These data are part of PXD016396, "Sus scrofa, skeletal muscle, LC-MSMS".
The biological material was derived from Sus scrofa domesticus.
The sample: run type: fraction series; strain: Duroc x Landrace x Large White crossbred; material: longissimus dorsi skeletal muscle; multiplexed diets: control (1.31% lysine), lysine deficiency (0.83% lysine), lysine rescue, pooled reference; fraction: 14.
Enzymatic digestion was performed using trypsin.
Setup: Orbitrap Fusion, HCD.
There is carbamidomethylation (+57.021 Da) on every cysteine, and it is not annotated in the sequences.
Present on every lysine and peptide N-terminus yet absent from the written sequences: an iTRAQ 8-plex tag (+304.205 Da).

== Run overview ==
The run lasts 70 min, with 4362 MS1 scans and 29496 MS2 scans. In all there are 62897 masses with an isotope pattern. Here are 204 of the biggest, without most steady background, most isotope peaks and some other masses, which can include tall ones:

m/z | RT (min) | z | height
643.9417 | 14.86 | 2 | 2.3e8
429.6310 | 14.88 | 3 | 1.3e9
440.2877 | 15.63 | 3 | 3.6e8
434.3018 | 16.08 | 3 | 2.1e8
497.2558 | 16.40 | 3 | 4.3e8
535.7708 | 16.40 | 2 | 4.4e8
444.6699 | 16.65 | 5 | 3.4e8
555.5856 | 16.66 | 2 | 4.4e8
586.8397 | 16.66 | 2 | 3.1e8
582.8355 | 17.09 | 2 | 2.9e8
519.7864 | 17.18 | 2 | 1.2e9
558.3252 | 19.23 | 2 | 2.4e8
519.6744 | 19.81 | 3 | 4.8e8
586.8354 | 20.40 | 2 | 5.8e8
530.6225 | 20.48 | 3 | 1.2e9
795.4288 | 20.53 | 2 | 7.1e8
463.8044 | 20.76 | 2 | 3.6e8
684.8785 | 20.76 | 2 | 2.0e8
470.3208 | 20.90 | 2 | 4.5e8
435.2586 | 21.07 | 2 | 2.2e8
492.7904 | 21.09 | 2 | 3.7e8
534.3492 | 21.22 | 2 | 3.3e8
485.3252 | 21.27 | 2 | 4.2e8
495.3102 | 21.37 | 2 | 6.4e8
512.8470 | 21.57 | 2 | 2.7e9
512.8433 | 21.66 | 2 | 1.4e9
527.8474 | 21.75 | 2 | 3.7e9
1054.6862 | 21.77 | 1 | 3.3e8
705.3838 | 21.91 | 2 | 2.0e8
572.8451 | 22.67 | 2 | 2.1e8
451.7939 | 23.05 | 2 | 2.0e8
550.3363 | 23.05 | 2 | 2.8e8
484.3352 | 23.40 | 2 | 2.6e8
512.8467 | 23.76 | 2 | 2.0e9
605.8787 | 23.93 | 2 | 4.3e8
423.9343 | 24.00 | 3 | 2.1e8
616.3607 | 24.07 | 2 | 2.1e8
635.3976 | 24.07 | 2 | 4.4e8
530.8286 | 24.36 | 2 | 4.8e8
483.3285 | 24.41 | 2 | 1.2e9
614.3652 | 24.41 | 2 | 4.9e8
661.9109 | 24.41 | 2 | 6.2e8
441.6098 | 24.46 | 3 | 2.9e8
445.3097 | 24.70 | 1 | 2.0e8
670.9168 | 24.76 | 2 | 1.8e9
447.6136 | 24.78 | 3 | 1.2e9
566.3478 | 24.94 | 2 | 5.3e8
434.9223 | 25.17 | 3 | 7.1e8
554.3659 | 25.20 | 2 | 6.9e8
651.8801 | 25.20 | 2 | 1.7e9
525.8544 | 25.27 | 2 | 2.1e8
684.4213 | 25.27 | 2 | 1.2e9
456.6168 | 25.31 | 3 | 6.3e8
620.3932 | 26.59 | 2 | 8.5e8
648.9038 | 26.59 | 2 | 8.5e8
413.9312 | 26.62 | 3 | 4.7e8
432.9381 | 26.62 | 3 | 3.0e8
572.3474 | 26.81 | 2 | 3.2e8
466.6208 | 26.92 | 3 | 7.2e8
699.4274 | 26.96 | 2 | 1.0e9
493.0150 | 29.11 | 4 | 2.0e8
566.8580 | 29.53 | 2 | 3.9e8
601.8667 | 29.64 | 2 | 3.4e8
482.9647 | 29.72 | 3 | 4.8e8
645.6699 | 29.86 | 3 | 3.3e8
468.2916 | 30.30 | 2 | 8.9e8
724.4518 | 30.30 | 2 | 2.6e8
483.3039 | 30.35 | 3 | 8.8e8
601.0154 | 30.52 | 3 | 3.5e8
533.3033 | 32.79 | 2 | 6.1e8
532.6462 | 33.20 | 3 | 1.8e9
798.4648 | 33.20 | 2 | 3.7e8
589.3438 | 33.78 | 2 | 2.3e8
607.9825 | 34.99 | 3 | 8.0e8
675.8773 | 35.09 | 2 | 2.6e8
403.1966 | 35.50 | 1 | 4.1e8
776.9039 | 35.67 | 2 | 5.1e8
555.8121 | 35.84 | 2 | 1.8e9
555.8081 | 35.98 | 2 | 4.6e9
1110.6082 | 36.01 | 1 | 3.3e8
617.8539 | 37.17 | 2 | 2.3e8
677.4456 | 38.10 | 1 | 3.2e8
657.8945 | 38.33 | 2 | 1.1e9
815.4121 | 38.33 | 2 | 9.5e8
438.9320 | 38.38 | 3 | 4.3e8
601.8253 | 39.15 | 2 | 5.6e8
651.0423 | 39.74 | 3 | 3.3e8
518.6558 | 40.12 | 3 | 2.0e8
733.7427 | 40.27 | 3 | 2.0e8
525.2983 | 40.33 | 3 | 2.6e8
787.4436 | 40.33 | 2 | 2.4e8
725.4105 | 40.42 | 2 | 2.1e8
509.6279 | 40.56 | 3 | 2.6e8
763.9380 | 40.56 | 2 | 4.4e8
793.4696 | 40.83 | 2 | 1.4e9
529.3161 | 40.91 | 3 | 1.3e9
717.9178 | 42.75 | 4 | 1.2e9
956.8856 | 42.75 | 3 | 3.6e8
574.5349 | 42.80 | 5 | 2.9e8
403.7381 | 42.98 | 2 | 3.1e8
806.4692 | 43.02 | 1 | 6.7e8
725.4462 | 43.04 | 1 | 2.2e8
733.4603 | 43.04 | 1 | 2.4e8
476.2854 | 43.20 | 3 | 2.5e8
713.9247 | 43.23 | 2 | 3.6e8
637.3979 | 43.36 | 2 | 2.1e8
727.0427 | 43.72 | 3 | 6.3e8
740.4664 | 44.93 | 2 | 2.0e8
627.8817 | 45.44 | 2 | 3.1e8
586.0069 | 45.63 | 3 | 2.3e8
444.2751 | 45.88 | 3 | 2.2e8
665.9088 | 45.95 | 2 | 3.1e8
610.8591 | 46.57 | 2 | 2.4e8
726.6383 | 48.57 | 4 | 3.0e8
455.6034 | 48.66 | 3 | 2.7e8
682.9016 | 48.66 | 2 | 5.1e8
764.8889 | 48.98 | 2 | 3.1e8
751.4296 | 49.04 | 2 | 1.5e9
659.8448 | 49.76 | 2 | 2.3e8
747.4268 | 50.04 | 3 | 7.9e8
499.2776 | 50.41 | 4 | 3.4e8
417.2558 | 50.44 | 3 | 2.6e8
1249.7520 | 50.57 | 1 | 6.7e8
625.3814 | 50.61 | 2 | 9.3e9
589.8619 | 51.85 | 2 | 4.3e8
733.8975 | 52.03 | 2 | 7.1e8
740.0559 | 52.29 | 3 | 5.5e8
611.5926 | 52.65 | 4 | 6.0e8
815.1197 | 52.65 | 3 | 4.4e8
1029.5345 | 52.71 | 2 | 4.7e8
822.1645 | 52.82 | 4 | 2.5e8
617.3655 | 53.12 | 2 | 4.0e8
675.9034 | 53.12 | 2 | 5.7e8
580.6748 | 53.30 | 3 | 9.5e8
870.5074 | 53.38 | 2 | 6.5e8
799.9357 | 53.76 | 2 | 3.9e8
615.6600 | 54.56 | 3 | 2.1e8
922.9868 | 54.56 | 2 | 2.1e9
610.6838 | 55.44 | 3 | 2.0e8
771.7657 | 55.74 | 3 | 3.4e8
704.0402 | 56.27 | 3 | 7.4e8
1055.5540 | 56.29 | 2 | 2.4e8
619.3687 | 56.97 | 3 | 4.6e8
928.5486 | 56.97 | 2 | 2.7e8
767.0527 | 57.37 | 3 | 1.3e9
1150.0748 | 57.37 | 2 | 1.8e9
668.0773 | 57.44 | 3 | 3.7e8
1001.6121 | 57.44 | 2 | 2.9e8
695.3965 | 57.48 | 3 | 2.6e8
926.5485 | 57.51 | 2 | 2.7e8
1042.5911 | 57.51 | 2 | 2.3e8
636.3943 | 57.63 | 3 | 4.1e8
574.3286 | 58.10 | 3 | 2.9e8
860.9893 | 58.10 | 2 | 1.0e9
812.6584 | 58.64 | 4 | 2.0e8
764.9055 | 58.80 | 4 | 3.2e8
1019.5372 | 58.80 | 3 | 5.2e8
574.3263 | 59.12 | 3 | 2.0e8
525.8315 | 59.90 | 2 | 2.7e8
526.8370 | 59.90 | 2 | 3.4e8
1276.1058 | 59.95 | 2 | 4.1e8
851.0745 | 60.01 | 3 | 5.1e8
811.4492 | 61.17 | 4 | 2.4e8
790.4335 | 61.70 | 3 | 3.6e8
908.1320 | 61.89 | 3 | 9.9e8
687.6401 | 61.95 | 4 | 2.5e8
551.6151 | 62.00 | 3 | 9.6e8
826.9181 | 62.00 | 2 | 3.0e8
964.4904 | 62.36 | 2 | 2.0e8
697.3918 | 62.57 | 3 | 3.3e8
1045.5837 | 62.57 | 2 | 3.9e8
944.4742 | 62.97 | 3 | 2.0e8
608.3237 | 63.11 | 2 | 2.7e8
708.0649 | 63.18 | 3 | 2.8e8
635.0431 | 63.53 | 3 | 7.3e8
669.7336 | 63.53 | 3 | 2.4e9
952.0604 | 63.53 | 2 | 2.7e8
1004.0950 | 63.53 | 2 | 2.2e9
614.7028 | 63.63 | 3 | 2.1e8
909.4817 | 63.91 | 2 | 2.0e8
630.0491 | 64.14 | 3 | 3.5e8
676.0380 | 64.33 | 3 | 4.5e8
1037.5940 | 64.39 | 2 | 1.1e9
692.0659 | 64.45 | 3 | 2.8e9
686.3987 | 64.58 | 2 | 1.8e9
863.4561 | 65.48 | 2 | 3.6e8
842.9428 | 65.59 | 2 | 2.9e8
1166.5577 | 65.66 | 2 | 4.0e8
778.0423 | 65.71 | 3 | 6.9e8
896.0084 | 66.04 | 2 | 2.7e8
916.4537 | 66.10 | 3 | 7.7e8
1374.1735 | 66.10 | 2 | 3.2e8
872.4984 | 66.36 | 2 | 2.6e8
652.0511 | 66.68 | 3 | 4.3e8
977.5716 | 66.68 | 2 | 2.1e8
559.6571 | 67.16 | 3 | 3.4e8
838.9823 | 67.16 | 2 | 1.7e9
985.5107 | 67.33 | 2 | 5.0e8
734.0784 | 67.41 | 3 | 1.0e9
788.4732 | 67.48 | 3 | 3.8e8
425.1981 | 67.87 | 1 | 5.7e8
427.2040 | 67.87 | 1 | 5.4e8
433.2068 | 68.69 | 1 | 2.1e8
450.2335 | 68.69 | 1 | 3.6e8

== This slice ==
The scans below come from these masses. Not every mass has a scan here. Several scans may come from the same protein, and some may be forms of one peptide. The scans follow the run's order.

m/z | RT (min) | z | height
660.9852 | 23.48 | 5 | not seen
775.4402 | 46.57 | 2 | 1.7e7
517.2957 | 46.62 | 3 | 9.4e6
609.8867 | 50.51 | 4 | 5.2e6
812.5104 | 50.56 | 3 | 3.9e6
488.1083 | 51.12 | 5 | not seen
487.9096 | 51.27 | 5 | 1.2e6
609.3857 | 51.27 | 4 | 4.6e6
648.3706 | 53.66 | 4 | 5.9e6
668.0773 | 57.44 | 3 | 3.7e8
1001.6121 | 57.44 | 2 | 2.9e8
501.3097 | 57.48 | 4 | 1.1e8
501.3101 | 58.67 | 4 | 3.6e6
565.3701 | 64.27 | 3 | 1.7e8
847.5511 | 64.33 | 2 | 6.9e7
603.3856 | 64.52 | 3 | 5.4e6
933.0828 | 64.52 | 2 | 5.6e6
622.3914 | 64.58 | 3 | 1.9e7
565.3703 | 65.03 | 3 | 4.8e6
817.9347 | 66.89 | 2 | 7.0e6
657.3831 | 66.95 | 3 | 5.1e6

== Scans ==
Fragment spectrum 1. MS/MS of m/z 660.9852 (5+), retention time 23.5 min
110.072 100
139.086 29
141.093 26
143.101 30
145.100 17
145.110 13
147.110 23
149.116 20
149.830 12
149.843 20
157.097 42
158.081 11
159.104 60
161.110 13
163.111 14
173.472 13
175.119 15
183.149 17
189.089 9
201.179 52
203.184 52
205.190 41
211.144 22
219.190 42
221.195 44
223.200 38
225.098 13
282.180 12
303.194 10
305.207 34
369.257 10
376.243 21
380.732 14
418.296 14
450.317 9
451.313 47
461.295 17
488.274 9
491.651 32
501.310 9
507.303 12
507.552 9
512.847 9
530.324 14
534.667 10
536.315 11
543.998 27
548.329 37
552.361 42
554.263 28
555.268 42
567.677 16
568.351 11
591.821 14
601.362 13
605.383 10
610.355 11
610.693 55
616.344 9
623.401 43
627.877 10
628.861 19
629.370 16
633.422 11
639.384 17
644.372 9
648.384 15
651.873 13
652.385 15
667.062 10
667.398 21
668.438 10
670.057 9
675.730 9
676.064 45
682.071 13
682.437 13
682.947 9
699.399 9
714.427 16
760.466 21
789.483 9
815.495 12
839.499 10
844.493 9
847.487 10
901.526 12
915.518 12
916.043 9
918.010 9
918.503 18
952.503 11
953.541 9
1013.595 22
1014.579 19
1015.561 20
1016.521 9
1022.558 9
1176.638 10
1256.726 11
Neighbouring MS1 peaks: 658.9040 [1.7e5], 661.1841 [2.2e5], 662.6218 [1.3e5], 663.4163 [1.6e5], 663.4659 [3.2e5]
Fragment matches: [(451.313, "y1 +K"), (552.361, "y2 +T"), (623.401, "y3 +A"), (760.466, "y4 +H"), (380.732, "y4++"), (847.487, "y5 +S"), (488.274, "y6++ +Q"), (1256.726, "y9 +PLA"), (628.861, "y9++"), (369.257, "b1++ +K"), (682.437, "b4++ +KGH"), (815.495, "b6++ +HE"), (543.998, "b6+++"), (567.677, "b7+++ +A"), (610.693, "b8+++ +E"), (648.384, "b9+++ +L"), (682.071, "b10+++ +T"), (714.427, "b11+++ +P"), (605.383, "y3-H2O"), (303.194, "y3-H2O++"), (1013.595, "b10-H2O++"), (282.180, "int(PLA)"), (110.072, "imm H"), (305.207, "tag ion")]
Hits:
* KKGHHEAELTPLAQSHATK with an M+1 precursor, probability 98%
Source protein: Myoglobin (MB, P02189)

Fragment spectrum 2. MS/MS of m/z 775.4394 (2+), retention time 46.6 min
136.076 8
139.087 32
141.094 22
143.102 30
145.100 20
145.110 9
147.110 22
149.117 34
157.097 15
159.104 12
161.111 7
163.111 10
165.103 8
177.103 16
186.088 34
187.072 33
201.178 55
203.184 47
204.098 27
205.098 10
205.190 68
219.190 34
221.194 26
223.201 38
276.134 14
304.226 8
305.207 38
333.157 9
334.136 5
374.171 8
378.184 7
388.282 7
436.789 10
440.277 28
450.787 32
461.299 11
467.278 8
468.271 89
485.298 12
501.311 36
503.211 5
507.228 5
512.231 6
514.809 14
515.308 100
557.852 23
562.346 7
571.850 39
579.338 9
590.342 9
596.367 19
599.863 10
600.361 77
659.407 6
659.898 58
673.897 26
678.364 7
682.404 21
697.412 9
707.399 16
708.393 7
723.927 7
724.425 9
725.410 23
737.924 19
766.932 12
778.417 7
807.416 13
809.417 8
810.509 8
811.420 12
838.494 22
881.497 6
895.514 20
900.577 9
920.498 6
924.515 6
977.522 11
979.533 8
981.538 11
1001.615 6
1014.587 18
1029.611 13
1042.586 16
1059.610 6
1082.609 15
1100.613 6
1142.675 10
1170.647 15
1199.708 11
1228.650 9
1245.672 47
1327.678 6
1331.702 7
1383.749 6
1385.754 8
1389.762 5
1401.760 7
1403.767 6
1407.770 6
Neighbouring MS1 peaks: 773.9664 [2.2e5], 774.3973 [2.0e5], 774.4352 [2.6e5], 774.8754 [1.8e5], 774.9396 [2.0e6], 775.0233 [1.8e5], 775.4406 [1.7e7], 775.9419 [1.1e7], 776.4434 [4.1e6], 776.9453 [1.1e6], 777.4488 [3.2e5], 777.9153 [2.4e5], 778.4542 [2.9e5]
Fragment matches: [(204.098, "y2 +QG"), (1082.609, "y7"), (468.271, "b1 +Y"), (900.577, "b2 +K"), (1029.611, "b3 +E"), (571.850, "b4++ +L"), (1199.708, "b5 +G"), (600.361, "b5++"), (673.897, "b6++ +F"), (737.924, "b7++ +Q"), (186.088, "y2-H2O"), (187.072, "y2-NH3"), (334.136, "y3-NH3"), (440.277, "a1"), (1001.615, "a3"), (766.932, "precursor-NH3++"), (136.076, "imm Y")]
Hits:
* YKELGFQG, probability 99%
Source protein: Myoglobin (MB, P02189)

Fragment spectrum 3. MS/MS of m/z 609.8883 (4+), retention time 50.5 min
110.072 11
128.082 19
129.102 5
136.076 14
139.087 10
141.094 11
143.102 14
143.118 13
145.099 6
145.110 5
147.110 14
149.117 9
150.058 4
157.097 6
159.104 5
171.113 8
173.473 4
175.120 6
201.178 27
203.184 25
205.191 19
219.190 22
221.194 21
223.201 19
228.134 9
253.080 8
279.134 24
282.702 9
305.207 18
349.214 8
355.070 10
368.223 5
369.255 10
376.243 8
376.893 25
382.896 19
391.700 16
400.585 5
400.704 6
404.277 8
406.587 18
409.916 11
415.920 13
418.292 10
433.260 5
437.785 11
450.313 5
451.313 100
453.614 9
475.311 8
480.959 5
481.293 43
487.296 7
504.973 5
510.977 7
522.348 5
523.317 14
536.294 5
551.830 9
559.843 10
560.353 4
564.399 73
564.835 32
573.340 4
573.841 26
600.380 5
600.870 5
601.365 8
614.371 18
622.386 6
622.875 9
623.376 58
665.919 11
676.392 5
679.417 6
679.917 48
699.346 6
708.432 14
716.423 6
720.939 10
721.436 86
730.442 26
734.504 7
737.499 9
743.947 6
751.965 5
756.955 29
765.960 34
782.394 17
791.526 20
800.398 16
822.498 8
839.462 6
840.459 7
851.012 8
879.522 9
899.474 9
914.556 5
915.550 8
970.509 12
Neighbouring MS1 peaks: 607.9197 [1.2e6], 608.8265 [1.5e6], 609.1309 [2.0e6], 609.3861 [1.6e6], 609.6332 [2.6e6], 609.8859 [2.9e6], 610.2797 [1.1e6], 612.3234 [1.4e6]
Fragment matches: [(451.313, "y1 +K"), (564.399, "y2 +L"), (282.702, "y2++"), (734.504, "y4 +GI"), (791.526, "y5 +G"), (737.499, "b1 +K"), (369.255, "b1++"), (437.785, "b2++ +H"), (523.317, "b4++ +GN"), (349.214, "b4+++"), (573.841, "b5++ +T"), (382.896, "b5+++"), (623.376, "b6++ +V"), (415.920, "b6+++"), (679.917, "b7++ +L"), (453.614, "b7+++"), (730.442, "b8++ +T"), (487.296, "b8+++"), (765.960, "b9++ +A"), (510.977, "b9+++"), (822.498, "b10++ +L"), (851.012, "b11++ +G"), (879.522, "b12++ +G"), (743.947, "y12-NH3++"), (914.556, "b3-NH3"), (564.835, "b5-H2O++"), (614.371, "b6-H2O++"), (721.436, "b8-H2O++"), (756.955, "b9-H2O++"), (143.118, "int(LG-CO)"), (171.113, "int(LG)"), (228.134, "int(LGG)"), (110.072, "imm H")]
Hits:
* KHGNTVLTALGGILK with an M+2 precursor, probability 99%
Source protein: Myoglobin (MB, P02189)

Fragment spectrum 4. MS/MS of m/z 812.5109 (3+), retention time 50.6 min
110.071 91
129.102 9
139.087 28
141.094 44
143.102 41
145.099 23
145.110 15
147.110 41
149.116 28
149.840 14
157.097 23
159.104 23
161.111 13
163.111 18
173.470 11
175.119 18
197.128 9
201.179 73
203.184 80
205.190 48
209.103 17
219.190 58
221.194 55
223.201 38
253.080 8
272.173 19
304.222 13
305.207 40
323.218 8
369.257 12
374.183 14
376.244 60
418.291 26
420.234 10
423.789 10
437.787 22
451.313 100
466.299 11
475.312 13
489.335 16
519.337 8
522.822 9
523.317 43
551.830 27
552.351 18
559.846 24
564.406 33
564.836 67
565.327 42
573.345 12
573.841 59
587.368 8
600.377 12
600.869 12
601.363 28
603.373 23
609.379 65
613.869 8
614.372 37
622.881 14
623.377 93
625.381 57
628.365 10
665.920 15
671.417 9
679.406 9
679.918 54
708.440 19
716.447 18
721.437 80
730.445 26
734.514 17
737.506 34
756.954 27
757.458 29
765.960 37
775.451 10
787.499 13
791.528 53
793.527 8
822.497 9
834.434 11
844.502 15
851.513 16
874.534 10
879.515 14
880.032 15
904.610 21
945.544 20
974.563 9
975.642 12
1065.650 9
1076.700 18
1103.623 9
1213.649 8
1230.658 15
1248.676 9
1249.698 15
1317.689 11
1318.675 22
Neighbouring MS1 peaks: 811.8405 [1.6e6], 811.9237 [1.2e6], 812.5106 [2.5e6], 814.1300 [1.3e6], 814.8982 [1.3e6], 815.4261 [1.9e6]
Fragment matches: [(451.313, "y1 +K"), (564.406, "y2 +L"), (734.514, "y4 +GI"), (791.528, "y5 +G"), (904.610, "y6 +L"), (975.642, "y7 +A"), (1076.700, "y8 +T"), (737.506, "b1 +K"), (369.257, "b1++"), (437.787, "b2++ +H"), (466.299, "b3++ +G"), (523.317, "b4++ +N"), (573.841, "b5++ +T"), (623.377, "b6++ +V"), (679.918, "b7++ +L"), (730.445, "b8++ +T"), (765.960, "b9++ +A"), (822.497, "b10++ +L"), (879.515, "b12++ +GG"), (564.836, "b5-H2O++"), (565.327, "b5-NH3++"), (614.372, "b6-H2O++"), (671.417, "b7-NH3++"), (721.437, "b8-H2O++"), (756.954, "b9-H2O++"), (757.458, "b9-NH3++"), (110.071, "imm H")]
Hits:
* KHGNTVLTALGGILK with an M+1 precursor, probability 99%
Source protein: Myoglobin (MB, P02189)

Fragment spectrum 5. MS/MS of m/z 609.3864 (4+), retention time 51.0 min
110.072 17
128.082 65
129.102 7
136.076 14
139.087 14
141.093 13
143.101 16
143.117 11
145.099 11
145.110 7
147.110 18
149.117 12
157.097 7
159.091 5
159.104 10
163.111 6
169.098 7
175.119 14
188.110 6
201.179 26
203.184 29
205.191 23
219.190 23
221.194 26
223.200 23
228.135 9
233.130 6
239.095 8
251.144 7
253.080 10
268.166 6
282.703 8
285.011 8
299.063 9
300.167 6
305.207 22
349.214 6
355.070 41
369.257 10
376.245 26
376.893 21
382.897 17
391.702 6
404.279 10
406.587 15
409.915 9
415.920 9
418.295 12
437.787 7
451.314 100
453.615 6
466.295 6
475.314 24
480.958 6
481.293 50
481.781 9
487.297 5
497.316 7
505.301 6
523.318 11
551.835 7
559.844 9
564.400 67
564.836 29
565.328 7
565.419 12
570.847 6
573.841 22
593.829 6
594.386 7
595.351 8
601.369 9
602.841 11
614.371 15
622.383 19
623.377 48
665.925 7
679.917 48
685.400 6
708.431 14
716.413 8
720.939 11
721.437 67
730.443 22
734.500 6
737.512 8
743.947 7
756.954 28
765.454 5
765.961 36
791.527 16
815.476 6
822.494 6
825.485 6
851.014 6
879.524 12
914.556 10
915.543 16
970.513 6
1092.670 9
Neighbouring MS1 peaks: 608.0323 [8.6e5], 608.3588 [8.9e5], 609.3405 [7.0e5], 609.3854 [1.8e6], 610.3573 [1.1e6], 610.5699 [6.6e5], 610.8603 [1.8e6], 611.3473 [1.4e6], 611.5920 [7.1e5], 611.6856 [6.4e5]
Fragment matches: [(451.314, "y1 +K"), (564.400, "y2 +L"), (282.703, "y2++"), (734.500, "y4 +GI"), (791.527, "y5 +G"), (737.512, "b1 +K"), (369.257, "b1++"), (437.787, "b2++ +H"), (466.295, "b3++ +G"), (523.318, "b4++ +N"), (349.214, "b4+++"), (573.841, "b5++ +T"), (382.897, "b5+++"), (623.377, "b6++ +V"), (415.920, "b6+++"), (679.917, "b7++ +L"), (453.615, "b7+++"), (730.443, "b8++ +T"), (487.297, "b8+++"), (765.961, "b9++ +A"), (822.494, "b10++ +L"), (851.014, "b11++ +G"), (879.524, "b12++ +G"), (743.947, "y12-NH3++"), (914.556, "b3-NH3"), (564.836, "b5-H2O++"), (565.328, "b5-NH3++"), (614.371, "b6-H2O++"), (721.437, "b8-H2O++"), (756.954, "b9-H2O++"), (228.135, "int(LGG)"), (110.072, "imm H")]
Hits:
* KHGNTVLTALGGILK, probability 99%
Source protein: Myoglobin (MB, P02189)

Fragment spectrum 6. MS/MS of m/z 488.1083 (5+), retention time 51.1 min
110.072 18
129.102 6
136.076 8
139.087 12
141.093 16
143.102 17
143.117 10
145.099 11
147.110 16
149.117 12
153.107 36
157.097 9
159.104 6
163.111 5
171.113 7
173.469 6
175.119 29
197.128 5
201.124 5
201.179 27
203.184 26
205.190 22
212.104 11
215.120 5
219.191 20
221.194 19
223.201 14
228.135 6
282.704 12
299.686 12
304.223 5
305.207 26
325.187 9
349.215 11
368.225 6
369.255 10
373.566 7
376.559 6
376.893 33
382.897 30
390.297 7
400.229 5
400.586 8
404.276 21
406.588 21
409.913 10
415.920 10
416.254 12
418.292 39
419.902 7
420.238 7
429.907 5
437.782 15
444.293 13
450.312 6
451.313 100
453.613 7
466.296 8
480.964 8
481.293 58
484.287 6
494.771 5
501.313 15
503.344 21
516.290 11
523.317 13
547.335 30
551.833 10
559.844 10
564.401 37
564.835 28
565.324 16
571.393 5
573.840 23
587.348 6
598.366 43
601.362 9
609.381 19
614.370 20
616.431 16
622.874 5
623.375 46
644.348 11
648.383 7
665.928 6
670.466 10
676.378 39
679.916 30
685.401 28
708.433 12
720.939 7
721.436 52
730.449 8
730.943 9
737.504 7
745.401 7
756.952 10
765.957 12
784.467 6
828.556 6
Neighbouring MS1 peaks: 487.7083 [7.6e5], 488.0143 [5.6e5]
Fragment matches: [(451.313, "y1 +K"), (564.401, "y2 +L"), (282.704, "y2++"), (737.504, "b1 +K"), (369.255, "b1++"), (437.782, "b2++ +H"), (466.296, "b3++ +G"), (523.317, "b4++ +N"), (349.215, "b4+++"), (573.840, "b5++ +T"), (382.897, "b5+++"), (623.375, "b6++ +V"), (415.920, "b6+++"), (679.916, "b7++ +L"), (453.613, "b7+++"), (730.449, "b8++ +T"), (765.957, "b9++ +A"), (444.293, "y6-NH3++"), (564.835, "b5-H2O++"), (565.324, "b5-NH3++"), (614.370, "b6-H2O++"), (721.436, "b8-H2O++"), (756.952, "b9-H2O++"), (609.381, "precursor++++"), (228.135, "int(LGG)"), (110.072, "imm H"), (416.254, "b6+++ iso1")]
Hits:
* KHGNTVLTALGGILK with an M+2 precursor, probability 99%
Source protein: Myoglobin (MB, P02189)

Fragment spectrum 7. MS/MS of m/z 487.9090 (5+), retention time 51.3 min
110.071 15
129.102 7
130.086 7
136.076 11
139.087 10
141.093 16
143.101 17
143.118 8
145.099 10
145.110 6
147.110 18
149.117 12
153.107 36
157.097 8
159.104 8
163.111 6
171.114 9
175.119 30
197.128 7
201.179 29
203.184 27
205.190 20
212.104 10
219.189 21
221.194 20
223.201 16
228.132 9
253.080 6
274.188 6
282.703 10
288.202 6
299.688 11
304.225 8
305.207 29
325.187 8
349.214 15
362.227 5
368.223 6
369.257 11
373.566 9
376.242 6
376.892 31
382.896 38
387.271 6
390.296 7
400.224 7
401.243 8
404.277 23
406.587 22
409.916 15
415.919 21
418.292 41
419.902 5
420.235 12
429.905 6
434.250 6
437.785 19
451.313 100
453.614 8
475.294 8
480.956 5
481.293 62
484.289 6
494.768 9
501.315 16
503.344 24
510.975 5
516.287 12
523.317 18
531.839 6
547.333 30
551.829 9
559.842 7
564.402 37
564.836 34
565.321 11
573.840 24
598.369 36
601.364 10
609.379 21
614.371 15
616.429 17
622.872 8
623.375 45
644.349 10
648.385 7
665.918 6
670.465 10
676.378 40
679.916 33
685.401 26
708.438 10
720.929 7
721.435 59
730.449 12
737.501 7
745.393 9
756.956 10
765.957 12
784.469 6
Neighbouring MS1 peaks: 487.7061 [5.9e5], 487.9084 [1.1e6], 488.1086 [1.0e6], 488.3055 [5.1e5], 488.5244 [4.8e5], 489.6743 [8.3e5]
Fragment matches: [(451.313, "y1 +K"), (564.402, "y2 +L"), (282.703, "y2++"), (737.501, "b1 +K"), (369.257, "b1++"), (437.785, "b2++ +H"), (523.317, "b4++ +GN"), (349.214, "b4+++"), (573.840, "b5++ +T"), (382.896, "b5+++"), (623.375, "b6++ +V"), (415.919, "b6+++"), (679.916, "b7++ +L"), (453.614, "b7+++"), (765.957, "b9++ +TA"), (510.975, "b9+++"), (274.188, "y2-NH3++"), (564.836, "b5-H2O++"), (565.321, "b5-NH3++"), (614.371, "b6-H2O++"), (721.435, "b8-H2O++"), (756.956, "b9-H2O++"), (609.379, "precursor++++"), (228.132, "int(LGG)"), (110.071, "imm H"), (305.207, "tag ion")]
Hits:
* KHGNTVLTALGGILK with an M+1 precursor, probability 99%
Source protein: Myoglobin (MB, P02189)

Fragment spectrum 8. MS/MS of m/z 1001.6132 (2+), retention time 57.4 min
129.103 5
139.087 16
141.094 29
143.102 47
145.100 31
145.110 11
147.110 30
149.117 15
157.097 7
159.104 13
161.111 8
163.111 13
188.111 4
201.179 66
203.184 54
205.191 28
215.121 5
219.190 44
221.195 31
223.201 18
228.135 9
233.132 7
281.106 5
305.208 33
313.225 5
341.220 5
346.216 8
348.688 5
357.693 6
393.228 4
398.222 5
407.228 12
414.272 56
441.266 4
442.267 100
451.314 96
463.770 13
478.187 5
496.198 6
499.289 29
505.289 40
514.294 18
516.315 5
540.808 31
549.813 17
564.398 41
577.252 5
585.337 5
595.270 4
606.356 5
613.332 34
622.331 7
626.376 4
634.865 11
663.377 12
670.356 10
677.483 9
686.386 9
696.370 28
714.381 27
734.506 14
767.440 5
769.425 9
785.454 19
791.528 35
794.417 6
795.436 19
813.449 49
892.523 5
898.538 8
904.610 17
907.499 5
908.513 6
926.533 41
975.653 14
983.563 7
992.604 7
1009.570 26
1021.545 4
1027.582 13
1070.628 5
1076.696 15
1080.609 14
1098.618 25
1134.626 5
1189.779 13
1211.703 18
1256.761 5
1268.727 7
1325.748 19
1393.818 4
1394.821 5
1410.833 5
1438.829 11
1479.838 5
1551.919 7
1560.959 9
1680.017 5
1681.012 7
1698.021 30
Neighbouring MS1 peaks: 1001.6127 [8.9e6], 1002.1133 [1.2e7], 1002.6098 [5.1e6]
Relative to scan 5, the neutral mass is about 432.30 Da lighter. The peaks in common include that scan's y1, y2, y4 and y5. Moved by the same mass, divided by the ion's charge: that scan's b8++ to 514.294 (b7++ here), b9++ to 549.813 (b8++ here), b10++ to 606.356 (b9++ here), b11++ to 634.865 (b10++ here), b12++ to 663.377 (b11++ here).
Fragment matches: [(451.314, "y1 +K"), (564.398, "y2 +L"), (677.483, "y3 +I"), (734.506, "y4 +G"), (791.528, "y5 +G"), (904.610, "y6 +L"), (975.653, "y7 +A"), (1076.696, "y8 +T"), (1189.779, "y9 +L"), (1560.959, "y13"), (442.267, "b1 +H"), (499.289, "b2 +G"), (613.332, "b3 +N"), (714.381, "b4 +T"), (813.449, "b5 +V"), (926.533, "b6 +L"), (1027.582, "b7 +T"), (514.294, "b7++"), (1098.618, "b8 +A"), (549.813, "b8++"), (1211.703, "b9 +L"), (606.356, "b9++"), (1268.727, "b10 +G"), (634.865, "b10++"), (1325.748, "b11 +G"), (663.377, "b11++"), (1438.829, "b12 +I"), (1551.919, "b13 +L"), (696.370, "b4-H2O"), (795.436, "b5-H2O"), (1009.570, "b7-H2O"), (505.289, "b7-H2O++"), (1080.609, "b8-H2O"), (540.808, "b8-H2O++"), (414.272, "a1"), (585.337, "a3"), (686.386, "a4"), (785.454, "a5"), (898.538, "a6"), (1070.628, "a8"), (1410.833, "a12"), (992.604, "precursor-H2O++"), (228.135, "int(LGG)"), (341.220, "int(LGGI)")]
Hits:
* HGNTVLTALGGILK, probability 99%
Source protein: Myoglobin (MB, P02189)

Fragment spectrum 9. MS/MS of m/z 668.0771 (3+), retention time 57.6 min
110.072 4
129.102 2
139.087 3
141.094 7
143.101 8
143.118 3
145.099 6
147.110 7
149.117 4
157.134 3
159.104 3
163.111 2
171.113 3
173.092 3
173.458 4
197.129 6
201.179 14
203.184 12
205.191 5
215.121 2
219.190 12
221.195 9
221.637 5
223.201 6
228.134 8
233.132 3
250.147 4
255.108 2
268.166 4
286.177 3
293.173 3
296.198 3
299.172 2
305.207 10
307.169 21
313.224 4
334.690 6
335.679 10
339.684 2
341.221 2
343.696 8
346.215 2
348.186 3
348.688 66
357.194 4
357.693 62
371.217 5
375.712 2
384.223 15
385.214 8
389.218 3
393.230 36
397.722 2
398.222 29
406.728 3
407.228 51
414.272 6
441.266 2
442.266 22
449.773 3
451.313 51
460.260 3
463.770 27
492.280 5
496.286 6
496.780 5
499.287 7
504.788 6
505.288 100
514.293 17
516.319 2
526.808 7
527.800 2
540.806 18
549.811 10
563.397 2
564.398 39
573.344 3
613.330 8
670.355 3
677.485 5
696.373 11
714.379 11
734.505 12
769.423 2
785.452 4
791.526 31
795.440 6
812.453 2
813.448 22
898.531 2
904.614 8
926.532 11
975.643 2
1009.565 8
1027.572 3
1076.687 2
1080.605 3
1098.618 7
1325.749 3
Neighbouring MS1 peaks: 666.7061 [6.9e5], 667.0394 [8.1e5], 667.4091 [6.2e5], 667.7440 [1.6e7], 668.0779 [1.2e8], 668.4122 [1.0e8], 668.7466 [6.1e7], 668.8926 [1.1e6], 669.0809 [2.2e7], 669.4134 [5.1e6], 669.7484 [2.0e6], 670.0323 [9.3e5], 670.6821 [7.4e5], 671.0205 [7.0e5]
Same neutral mass as scan 8, at another charge and at about the same time. The peaks in common include that scan's y1, y2, y3, y4, y5, y6, y7 and y8.
Fragment matches: [(451.313, "y1 +K"), (564.398, "y2 +L"), (677.485, "y3 +I"), (734.505, "y4 +G"), (791.526, "y5 +G"), (904.614, "y6 +L"), (975.643, "y7 +A"), (1076.687, "y8 +T"), (442.266, "b1 +H"), (221.637, "b1++"), (499.287, "b2 +G"), (250.147, "b2++"), (613.330, "b3 +N"), (307.169, "b3++"), (714.379, "b4 +T"), (357.693, "b4++"), (813.448, "b5 +V"), (407.228, "b5++"), (926.532, "b6 +L"), (463.770, "b6++"), (1027.572, "b7 +T"), (514.293, "b7++"), (1098.618, "b8 +A"), (549.811, "b8++"), (1325.749, "b11 +LGG"), (696.373, "b4-H2O"), (348.688, "b4-H2O++"), (795.440, "b5-H2O"), (398.222, "b5-H2O++"), (1009.565, "b7-H2O"), (505.288, "b7-H2O++"), (1080.605, "b8-H2O"), (540.806, "b8-H2O++"), (414.272, "a1"), (785.452, "a5"), (898.531, "a6"), (143.118, "int(LG-CO)"), (171.113, "int(LG)"), (173.092, "int(TA)"), (228.134, "int(LGG)"), (268.166, "int(LTA-H2O)"), (286.177, "int(LTA)"), (110.072, "imm H")]
Hits:
* HGNTVLTALGGILK, probability 99%
Source protein: Myoglobin (MB, P02189)

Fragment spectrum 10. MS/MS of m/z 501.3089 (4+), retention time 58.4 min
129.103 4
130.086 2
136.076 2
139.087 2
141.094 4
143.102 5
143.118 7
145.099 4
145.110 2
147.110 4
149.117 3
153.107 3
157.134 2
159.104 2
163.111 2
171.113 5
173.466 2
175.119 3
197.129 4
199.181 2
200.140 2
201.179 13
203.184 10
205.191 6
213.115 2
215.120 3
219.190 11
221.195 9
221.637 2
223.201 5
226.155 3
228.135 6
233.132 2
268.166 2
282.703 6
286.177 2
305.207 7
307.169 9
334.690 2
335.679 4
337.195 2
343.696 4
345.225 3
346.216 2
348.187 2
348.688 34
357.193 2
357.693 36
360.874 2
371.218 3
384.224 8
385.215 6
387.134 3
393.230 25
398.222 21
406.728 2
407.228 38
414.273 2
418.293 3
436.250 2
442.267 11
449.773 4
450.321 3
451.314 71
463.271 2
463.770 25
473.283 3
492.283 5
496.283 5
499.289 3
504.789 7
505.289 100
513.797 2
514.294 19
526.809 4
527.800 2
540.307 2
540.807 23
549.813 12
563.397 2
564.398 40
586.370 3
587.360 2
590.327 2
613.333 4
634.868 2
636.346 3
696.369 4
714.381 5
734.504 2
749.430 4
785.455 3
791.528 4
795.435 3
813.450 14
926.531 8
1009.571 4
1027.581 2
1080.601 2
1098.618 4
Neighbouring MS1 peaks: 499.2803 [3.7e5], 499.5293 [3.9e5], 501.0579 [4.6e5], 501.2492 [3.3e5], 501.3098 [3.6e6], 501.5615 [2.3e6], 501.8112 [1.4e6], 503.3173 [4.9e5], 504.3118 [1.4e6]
The same neutral mass as scan 9, in a different charge state. Recurring here: scan 9's b7, b7++, b8, b8++, y1, y2, y4 and y5.
Fragment matches: [(451.314, "y1 +K"), (564.398, "y2 +L"), (282.703, "y2++"), (734.504, "y4 +GI"), (791.528, "y5 +G"), (442.267, "b1 +H"), (221.637, "b1++"), (499.289, "b2 +G"), (613.333, "b3 +N"), (307.169, "b3++"), (714.381, "b4 +T"), (357.693, "b4++"), (813.450, "b5 +V"), (407.228, "b5++"), (926.531, "b6 +L"), (463.770, "b6++"), (1027.581, "b7 +T"), (514.294, "b7++"), (1098.618, "b8 +A"), (549.813, "b8++"), (634.868, "b10++ +LG"), (696.369, "b4-H2O"), (348.688, "b4-H2O++"), (795.435, "b5-H2O"), (398.222, "b5-H2O++"), (1009.571, "b7-H2O"), (505.289, "b7-H2O++"), (1080.601, "b8-H2O"), (540.807, "b8-H2O++"), (414.273, "a1"), (785.455, "a5"), (143.118, "int(LG-CO)"), (171.113, "int(LG)"), (228.135, "int(LGG)"), (268.166, "int(LTA-H2O)"), (286.177, "int(LTA)")]
Hits:
* HGNTVLTALGGILK, probability 99%
Source protein: Myoglobin (MB, P02189)

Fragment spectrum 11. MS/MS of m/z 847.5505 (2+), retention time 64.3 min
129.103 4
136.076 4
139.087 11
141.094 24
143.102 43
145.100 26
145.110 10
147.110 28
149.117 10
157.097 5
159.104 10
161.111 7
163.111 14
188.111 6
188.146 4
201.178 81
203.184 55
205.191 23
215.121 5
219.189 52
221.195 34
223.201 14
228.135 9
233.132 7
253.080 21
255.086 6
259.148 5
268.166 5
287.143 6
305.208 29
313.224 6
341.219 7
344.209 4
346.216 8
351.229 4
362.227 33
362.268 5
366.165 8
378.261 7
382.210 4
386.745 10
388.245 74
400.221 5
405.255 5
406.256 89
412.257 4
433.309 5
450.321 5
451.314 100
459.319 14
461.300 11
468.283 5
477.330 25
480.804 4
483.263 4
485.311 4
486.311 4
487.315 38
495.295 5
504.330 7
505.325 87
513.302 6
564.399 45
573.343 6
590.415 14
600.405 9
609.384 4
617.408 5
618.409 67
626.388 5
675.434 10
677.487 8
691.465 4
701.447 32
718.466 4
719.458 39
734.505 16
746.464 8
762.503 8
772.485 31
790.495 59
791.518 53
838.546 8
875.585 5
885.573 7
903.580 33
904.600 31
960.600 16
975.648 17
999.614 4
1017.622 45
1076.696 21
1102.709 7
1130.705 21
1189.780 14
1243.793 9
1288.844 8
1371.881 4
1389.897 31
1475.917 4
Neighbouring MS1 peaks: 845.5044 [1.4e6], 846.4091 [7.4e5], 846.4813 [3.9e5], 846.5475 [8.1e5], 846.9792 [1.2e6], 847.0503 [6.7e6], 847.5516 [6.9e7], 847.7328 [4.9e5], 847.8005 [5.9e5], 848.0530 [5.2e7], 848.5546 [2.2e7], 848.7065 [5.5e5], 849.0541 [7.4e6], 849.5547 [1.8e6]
Against scan 10, this peptide measures about 308.12 Da lighter. The peaks in common include scan 10's y1, y2, y4 and y5. Moved by the same mass: that scan's b4 to 406.256 (b1 here), b5 to 505.325 (b2 here), b6 to 618.409 (b3 here), b7 to 719.458 (b4 here), b8 to 790.495 (b5 here).
Fragment matches: [(451.314, "y1 +K"), (564.399, "y2 +L"), (677.487, "y3 +I"), (734.505, "y4 +G"), (791.518, "y5 +G"), (975.648, "y7 +AL"), (1076.696, "y8 +T"), (1189.780, "y9 +L"), (1288.844, "y10 +V"), (406.256, "b1 +T"), (505.325, "b2 +V"), (618.409, "b3 +L"), (719.458, "b4 +T"), (790.495, "b5 +A"), (903.580, "b6 +L"), (960.600, "b7 +G"), (1017.622, "b8 +G"), (1130.705, "b9 +I"), (1243.793, "b10 +L"), (433.309, "y1-H2O"), (487.315, "b2-H2O"), (600.405, "b3-H2O"), (701.447, "b4-H2O"), (772.485, "b5-H2O"), (885.573, "b6-H2O"), (999.614, "b8-H2O"), (378.261, "a1"), (477.330, "a2"), (590.415, "a3"), (691.465, "a4"), (762.503, "a5"), (875.585, "a6"), (1102.709, "a9"), (838.546, "precursor-H2O++"), (228.135, "int(LGG)"), (341.219, "int(LGGI)")]
Hits:
* TVLTALGGILK, probability 99%
Source protein: Myoglobin (MB, P02189)

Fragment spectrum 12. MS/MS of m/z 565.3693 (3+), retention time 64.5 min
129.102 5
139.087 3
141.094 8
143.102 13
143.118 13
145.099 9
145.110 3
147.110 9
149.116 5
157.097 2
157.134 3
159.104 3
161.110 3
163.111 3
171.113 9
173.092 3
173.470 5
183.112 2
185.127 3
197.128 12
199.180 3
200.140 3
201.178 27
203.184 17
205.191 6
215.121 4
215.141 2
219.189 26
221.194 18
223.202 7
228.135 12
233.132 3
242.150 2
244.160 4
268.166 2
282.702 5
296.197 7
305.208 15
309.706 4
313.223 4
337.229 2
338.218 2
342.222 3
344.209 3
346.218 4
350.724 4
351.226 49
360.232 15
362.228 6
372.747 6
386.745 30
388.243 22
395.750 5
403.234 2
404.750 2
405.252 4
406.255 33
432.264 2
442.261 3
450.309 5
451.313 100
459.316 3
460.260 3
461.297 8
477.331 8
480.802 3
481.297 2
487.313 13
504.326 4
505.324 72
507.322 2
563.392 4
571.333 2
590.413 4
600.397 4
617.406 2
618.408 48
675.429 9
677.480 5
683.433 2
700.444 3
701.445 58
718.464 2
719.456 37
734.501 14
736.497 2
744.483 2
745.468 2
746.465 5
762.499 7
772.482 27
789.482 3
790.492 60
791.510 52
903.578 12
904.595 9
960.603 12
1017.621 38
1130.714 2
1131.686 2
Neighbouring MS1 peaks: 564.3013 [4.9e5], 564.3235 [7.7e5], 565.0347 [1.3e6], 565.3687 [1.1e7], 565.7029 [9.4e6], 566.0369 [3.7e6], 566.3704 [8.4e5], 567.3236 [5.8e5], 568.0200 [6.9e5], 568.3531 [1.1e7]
The same neutral mass as scan 11, at another charge and at about the same time. Shared peaks include that scan's b6, b7, b8, b9, y1, y3, y4 and y5.
Fragment matches: [(451.313, "y1 +K"), (282.702, "y2++ +L"), (677.480, "y3 +I"), (734.501, "y4 +G"), (791.510, "y5 +G"), (904.595, "y6 +L"), (406.255, "b1 +T"), (505.324, "b2 +V"), (618.408, "b3 +L"), (719.456, "b4 +T"), (790.492, "b5 +A"), (903.578, "b6 +L"), (960.603, "b7 +G"), (1017.621, "b8 +G"), (1130.714, "b9 +I"), (487.313, "b2-H2O"), (600.397, "b3-H2O"), (701.445, "b4-H2O"), (772.482, "b5-H2O"), (477.331, "a2"), (590.413, "a3"), (762.499, "a5"), (143.118, "int(LG-CO)"), (157.134, "int(AL-CO)"), (171.113, "int(LG)"), (173.092, "int(TA)"), (185.127, "int(AL)"), (228.135, "int(LGG)"), (242.150, "int(ALG)"), (305.208, "tag ion")]
Hits:
* TVLTALGGILK, probability 99%
Source protein: Myoglobin (MB, P02189)

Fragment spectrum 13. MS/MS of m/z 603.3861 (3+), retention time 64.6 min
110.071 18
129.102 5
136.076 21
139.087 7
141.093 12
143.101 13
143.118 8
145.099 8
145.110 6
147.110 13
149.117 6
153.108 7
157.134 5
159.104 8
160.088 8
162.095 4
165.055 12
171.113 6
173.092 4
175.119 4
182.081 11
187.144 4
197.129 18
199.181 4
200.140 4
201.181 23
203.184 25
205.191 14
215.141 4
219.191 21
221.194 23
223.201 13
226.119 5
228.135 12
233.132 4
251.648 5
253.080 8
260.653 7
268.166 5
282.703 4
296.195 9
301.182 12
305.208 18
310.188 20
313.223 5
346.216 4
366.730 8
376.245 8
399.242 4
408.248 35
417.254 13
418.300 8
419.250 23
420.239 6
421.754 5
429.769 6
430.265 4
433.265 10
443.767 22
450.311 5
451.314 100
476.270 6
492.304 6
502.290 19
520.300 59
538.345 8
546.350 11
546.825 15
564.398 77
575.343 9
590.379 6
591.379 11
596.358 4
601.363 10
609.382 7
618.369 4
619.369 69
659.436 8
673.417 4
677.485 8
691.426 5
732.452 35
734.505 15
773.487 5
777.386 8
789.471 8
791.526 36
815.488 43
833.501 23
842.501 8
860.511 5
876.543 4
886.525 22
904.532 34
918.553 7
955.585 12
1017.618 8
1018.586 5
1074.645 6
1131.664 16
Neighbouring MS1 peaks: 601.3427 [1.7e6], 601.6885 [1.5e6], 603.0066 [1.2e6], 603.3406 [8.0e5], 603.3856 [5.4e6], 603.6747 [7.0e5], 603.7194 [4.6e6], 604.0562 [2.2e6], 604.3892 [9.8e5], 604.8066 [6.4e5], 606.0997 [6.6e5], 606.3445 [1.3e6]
Relative to scan 11, this peptide measures about 114.05 Da heavier. The peaks in common include that scan's y1, y2, y3, y4 and y5. Moved by the same mass: that scan's b1 to 520.300 (b2 here), b2 to 619.369 (b3 here), b3 to 732.452 (b4 here), b4 to 833.501 (b5 here), b5 to 904.532 (b6 here).
Fragment matches: [(451.314, "y1 +K"), (564.398, "y2 +L"), (282.703, "y2++"), (677.485, "y3 +I"), (734.505, "y4 +G"), (791.526, "y5 +G"), (419.250, "b1 +N"), (520.300, "b2 +T"), (619.369, "b3 +V"), (732.452, "b4 +L"), (833.501, "b5 +T"), (904.532, "b6 +A"), (1017.618, "b7 +L"), (1074.645, "b8 +G"), (1131.664, "b9 +G"), (502.290, "b2-H2O"), (601.363, "b3-H2O"), (815.488, "b5-H2O"), (886.525, "b6-H2O"), (492.304, "a2"), (591.379, "a3"), (876.543, "a6"), (143.118, "int(LG-CO)"), (171.113, "int(LG)"), (173.092, "int(TA)"), (228.135, "int(LGG)")]
Hits:
* NTVLTALGGILK, probability 99%
Source protein: Myoglobin (MB, P02189)

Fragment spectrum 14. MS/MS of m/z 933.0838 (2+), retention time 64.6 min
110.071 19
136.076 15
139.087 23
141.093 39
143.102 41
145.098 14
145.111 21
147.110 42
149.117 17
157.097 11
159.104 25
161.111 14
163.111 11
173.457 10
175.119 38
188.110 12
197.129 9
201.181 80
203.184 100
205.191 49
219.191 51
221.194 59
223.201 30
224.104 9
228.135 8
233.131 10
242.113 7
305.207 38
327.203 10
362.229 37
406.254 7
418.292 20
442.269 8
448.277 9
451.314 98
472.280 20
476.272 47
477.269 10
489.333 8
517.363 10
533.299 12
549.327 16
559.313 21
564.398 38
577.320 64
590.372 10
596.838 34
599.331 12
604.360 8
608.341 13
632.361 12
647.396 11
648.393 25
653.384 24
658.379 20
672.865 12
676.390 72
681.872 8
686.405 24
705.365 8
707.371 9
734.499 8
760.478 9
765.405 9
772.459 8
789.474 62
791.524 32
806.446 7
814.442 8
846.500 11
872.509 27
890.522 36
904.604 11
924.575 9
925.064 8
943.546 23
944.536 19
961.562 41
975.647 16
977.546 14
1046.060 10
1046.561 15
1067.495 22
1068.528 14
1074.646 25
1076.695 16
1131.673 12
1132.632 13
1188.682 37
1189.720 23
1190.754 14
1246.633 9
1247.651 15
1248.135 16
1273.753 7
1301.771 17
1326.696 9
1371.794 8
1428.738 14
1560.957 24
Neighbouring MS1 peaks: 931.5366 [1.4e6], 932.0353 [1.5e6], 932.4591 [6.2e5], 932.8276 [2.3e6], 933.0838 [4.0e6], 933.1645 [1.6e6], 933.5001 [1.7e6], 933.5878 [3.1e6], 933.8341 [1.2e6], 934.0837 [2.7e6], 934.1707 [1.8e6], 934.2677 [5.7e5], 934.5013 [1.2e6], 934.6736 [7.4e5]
Compared with scan 13, the neutral mass is about 57.02 Da heavier. The two peak together, so the shorter may have broken off the longer in the ion source. The peaks in common include scan 13's y1, y2, y4 and y5. Moved by the same mass: scan 13's b1 to 476.272 (b2 here), b2 to 577.320 (b3 here), b3 to 676.390 (b4 here), b4 to 789.474 (b5 here), b5 to 890.522 (b6 here).
Fragment matches: [(451.314, "y1 +K"), (564.398, "y2 +L"), (734.499, "y4 +GI"), (791.524, "y5 +G"), (904.604, "y6 +L"), (975.647, "y7 +A"), (1076.695, "y8 +T"), (362.229, "b1 +G"), (476.272, "b2 +N"), (577.320, "b3 +T"), (676.390, "b4 +V"), (789.474, "b5 +L"), (890.522, "b6 +T"), (961.562, "b7 +A"), (1074.646, "b8 +L"), (1131.673, "b9 +G"), (1188.682, "b10 +G"), (1301.771, "b11 +I"), (559.313, "b3-H2O"), (658.379, "b4-H2O"), (772.459, "b5-NH3"), (872.509, "b6-H2O"), (943.546, "b7-H2O"), (944.536, "b7-NH3"), (448.277, "a2"), (549.327, "a3"), (648.393, "a4"), (924.575, "precursor-NH3++"), (228.135, "int(LGG)")]
Hits:
* GNTVLTALGGILK, probability 99%
Source protein: Myoglobin (MB, P02189)

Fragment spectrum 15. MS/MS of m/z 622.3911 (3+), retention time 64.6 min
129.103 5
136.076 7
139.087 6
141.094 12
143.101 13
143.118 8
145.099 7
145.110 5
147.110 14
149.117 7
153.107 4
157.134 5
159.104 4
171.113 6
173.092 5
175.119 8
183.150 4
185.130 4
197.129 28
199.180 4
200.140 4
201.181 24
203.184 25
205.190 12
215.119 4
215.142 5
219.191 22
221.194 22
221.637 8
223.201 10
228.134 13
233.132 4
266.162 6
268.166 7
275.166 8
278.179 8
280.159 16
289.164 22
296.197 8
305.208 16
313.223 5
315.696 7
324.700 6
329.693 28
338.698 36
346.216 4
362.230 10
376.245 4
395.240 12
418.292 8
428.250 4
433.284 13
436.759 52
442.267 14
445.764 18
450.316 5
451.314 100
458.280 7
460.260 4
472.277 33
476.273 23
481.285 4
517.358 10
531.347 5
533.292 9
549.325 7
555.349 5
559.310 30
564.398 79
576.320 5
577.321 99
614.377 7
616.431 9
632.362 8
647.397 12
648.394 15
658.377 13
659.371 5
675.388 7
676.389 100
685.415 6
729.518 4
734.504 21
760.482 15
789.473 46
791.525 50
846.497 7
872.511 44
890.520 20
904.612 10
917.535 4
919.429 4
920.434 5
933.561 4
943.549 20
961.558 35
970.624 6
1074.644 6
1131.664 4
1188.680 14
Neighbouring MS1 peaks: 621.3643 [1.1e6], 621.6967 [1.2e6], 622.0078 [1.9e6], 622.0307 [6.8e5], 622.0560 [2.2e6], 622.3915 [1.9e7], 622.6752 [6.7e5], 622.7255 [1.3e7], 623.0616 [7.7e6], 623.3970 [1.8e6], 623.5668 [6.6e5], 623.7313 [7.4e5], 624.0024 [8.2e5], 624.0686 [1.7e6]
Same neutral mass as scan 14, at another charge and at about the same time. Recurring here: that scan's b8, b9, b10, y1, y2, y4, y5 and y6.
Fragment matches: [(451.314, "y1 +K"), (564.398, "y2 +L"), (734.504, "y4 +GI"), (791.525, "y5 +G"), (904.612, "y6 +L"), (362.230, "b1 +G"), (476.273, "b2 +N"), (577.321, "b3 +T"), (676.389, "b4 +V"), (789.473, "b5 +L"), (890.520, "b6 +T"), (961.558, "b7 +A"), (1074.644, "b8 +L"), (1131.664, "b9 +G"), (1188.680, "b10 +G"), (559.310, "b3-H2O"), (658.377, "b4-H2O"), (659.371, "b4-NH3"), (872.511, "b6-H2O"), (943.549, "b7-H2O"), (549.325, "a3"), (648.394, "a4"), (933.561, "a7"), (143.118, "int(LG-CO)"), (171.113, "int(LG)"), (173.092, "int(TA)"), (228.134, "int(LGG)"), (428.250, "int(NTVL)")]
Hits:
* GNTVLTALGGILK, probability 99%
Source protein: Myoglobin (MB, P02189)

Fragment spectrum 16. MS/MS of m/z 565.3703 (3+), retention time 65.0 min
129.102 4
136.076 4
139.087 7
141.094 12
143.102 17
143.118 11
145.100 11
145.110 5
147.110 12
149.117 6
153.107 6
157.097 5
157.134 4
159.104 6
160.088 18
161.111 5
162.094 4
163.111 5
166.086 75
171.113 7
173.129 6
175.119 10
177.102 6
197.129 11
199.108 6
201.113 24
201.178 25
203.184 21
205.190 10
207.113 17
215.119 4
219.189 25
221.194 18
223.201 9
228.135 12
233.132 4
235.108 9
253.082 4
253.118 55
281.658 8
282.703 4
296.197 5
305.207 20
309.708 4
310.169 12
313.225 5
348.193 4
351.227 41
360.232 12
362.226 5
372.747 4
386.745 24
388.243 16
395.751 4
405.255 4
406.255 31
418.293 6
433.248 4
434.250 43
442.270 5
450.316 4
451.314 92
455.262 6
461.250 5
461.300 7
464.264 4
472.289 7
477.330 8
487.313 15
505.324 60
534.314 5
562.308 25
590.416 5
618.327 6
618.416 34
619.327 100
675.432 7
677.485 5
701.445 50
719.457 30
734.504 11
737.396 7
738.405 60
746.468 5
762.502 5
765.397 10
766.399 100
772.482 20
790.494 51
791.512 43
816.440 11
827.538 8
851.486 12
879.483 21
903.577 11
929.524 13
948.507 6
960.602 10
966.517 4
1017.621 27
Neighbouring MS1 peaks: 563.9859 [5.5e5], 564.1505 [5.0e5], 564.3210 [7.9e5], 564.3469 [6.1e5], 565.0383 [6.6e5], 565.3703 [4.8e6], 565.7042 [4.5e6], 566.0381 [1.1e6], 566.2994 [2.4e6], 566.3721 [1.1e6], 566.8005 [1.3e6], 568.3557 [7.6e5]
The same neutral mass as scan 11, in a different charge state. Shared peaks include that scan's b5, b6, b7, b8, y1, y3, y4 and y5.
Fragment matches: [(451.314, "y1 +K"), (282.703, "y2++ +L"), (677.485, "y3 +I"), (734.504, "y4 +G"), (791.512, "y5 +G"), (406.255, "b1 +T"), (505.324, "b2 +V"), (618.416, "b3 +L"), (719.457, "b4 +T"), (790.494, "b5 +A"), (903.577, "b6 +L"), (960.602, "b7 +G"), (1017.621, "b8 +G"), (487.313, "b2-H2O"), (701.445, "b4-H2O"), (772.482, "b5-H2O"), (477.330, "a2"), (590.416, "a3"), (762.502, "a5"), (228.135, "int(LGG)")]
Hits:
* TVLTALGGILK, probability 99%
Source protein: Myoglobin (MB, P02189)

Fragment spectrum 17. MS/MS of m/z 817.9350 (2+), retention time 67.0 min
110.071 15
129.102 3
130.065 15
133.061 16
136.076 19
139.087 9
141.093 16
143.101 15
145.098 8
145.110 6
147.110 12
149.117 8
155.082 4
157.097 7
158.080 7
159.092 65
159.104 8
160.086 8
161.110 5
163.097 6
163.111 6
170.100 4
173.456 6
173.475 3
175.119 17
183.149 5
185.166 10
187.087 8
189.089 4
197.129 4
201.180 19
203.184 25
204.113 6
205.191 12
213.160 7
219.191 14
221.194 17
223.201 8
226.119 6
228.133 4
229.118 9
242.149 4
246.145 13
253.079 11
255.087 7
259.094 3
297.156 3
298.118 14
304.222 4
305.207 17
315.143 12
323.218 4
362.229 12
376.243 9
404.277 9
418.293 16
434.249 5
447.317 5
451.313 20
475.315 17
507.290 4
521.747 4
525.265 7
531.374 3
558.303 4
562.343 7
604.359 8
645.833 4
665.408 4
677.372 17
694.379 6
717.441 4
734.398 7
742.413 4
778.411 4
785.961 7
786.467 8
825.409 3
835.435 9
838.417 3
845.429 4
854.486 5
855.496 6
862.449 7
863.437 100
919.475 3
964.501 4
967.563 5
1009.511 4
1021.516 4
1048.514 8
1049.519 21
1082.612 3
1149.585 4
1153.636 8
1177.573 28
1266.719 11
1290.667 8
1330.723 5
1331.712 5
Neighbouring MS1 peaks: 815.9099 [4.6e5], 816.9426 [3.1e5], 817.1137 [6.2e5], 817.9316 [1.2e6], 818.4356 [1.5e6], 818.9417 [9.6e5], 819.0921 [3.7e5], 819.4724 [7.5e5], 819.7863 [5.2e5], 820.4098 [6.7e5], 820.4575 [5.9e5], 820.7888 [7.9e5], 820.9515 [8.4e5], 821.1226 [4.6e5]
Fragment matches: [(133.061, "y1 +N"), (246.145, "y2 +L"), (362.229, "b1 +G"), (475.315, "b2 +L"), (562.343, "b3 +S"), (677.372, "b4 +D"), (734.398, "b5 +G"), (863.437, "b6 +E"), (1049.519, "b7 +W"), (1177.573, "b8 +Q"), (1290.667, "b9 +L"), (228.133, "y2-H2O"), (229.118, "y2-NH3"), (845.429, "b6-H2O"), (447.317, "a2"), (1021.516, "a7"), (1149.585, "a8"), (159.092, "imm W")]
Hits:
* GLSDGEWQLVLN, probability 99%
Source protein: Myoglobin (MB, P02189)

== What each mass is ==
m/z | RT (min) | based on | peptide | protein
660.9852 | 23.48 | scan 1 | KKGHHEAELTPLAQSHATK with an M+1 precursor | MB
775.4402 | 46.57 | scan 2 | YKELGFQG | MB
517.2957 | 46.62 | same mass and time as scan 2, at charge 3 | YKELGFQG | MB
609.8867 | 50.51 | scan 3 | KHGNTVLTALGGILK with an M+2 precursor | MB
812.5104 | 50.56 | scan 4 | KHGNTVLTALGGILK with an M+1 precursor | MB
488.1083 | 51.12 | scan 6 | KHGNTVLTALGGILK with an M+2 precursor | MB
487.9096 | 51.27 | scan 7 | KHGNTVLTALGGILK with an M+1 precursor | MB
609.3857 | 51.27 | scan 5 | KHGNTVLTALGGILK | MB
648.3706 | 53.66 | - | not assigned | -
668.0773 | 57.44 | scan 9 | HGNTVLTALGGILK | MB
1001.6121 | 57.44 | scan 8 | HGNTVLTALGGILK | MB
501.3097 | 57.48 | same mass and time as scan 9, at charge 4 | HGNTVLTALGGILK | MB
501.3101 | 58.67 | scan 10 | HGNTVLTALGGILK | MB
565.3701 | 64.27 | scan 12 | TVLTALGGILK | MB
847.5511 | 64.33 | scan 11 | TVLTALGGILK | MB
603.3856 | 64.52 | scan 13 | NTVLTALGGILK | MB
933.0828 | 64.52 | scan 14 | GNTVLTALGGILK | MB
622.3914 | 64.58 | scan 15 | GNTVLTALGGILK | MB
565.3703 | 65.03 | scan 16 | TVLTALGGILK | MB
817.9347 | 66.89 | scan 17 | GLSDGEWQLVLN | MB
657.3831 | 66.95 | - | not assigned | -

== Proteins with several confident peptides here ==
- Scans 1, 2, 3, 4, 5, 6, 7, 8, 9, 10, 11, 12, 13, 14, 15, 16 and 17: 8 peptides of Myoglobin (MB, P02189). These scans cover residues 2-13, 64-97 and 147-154 of its 154 residues.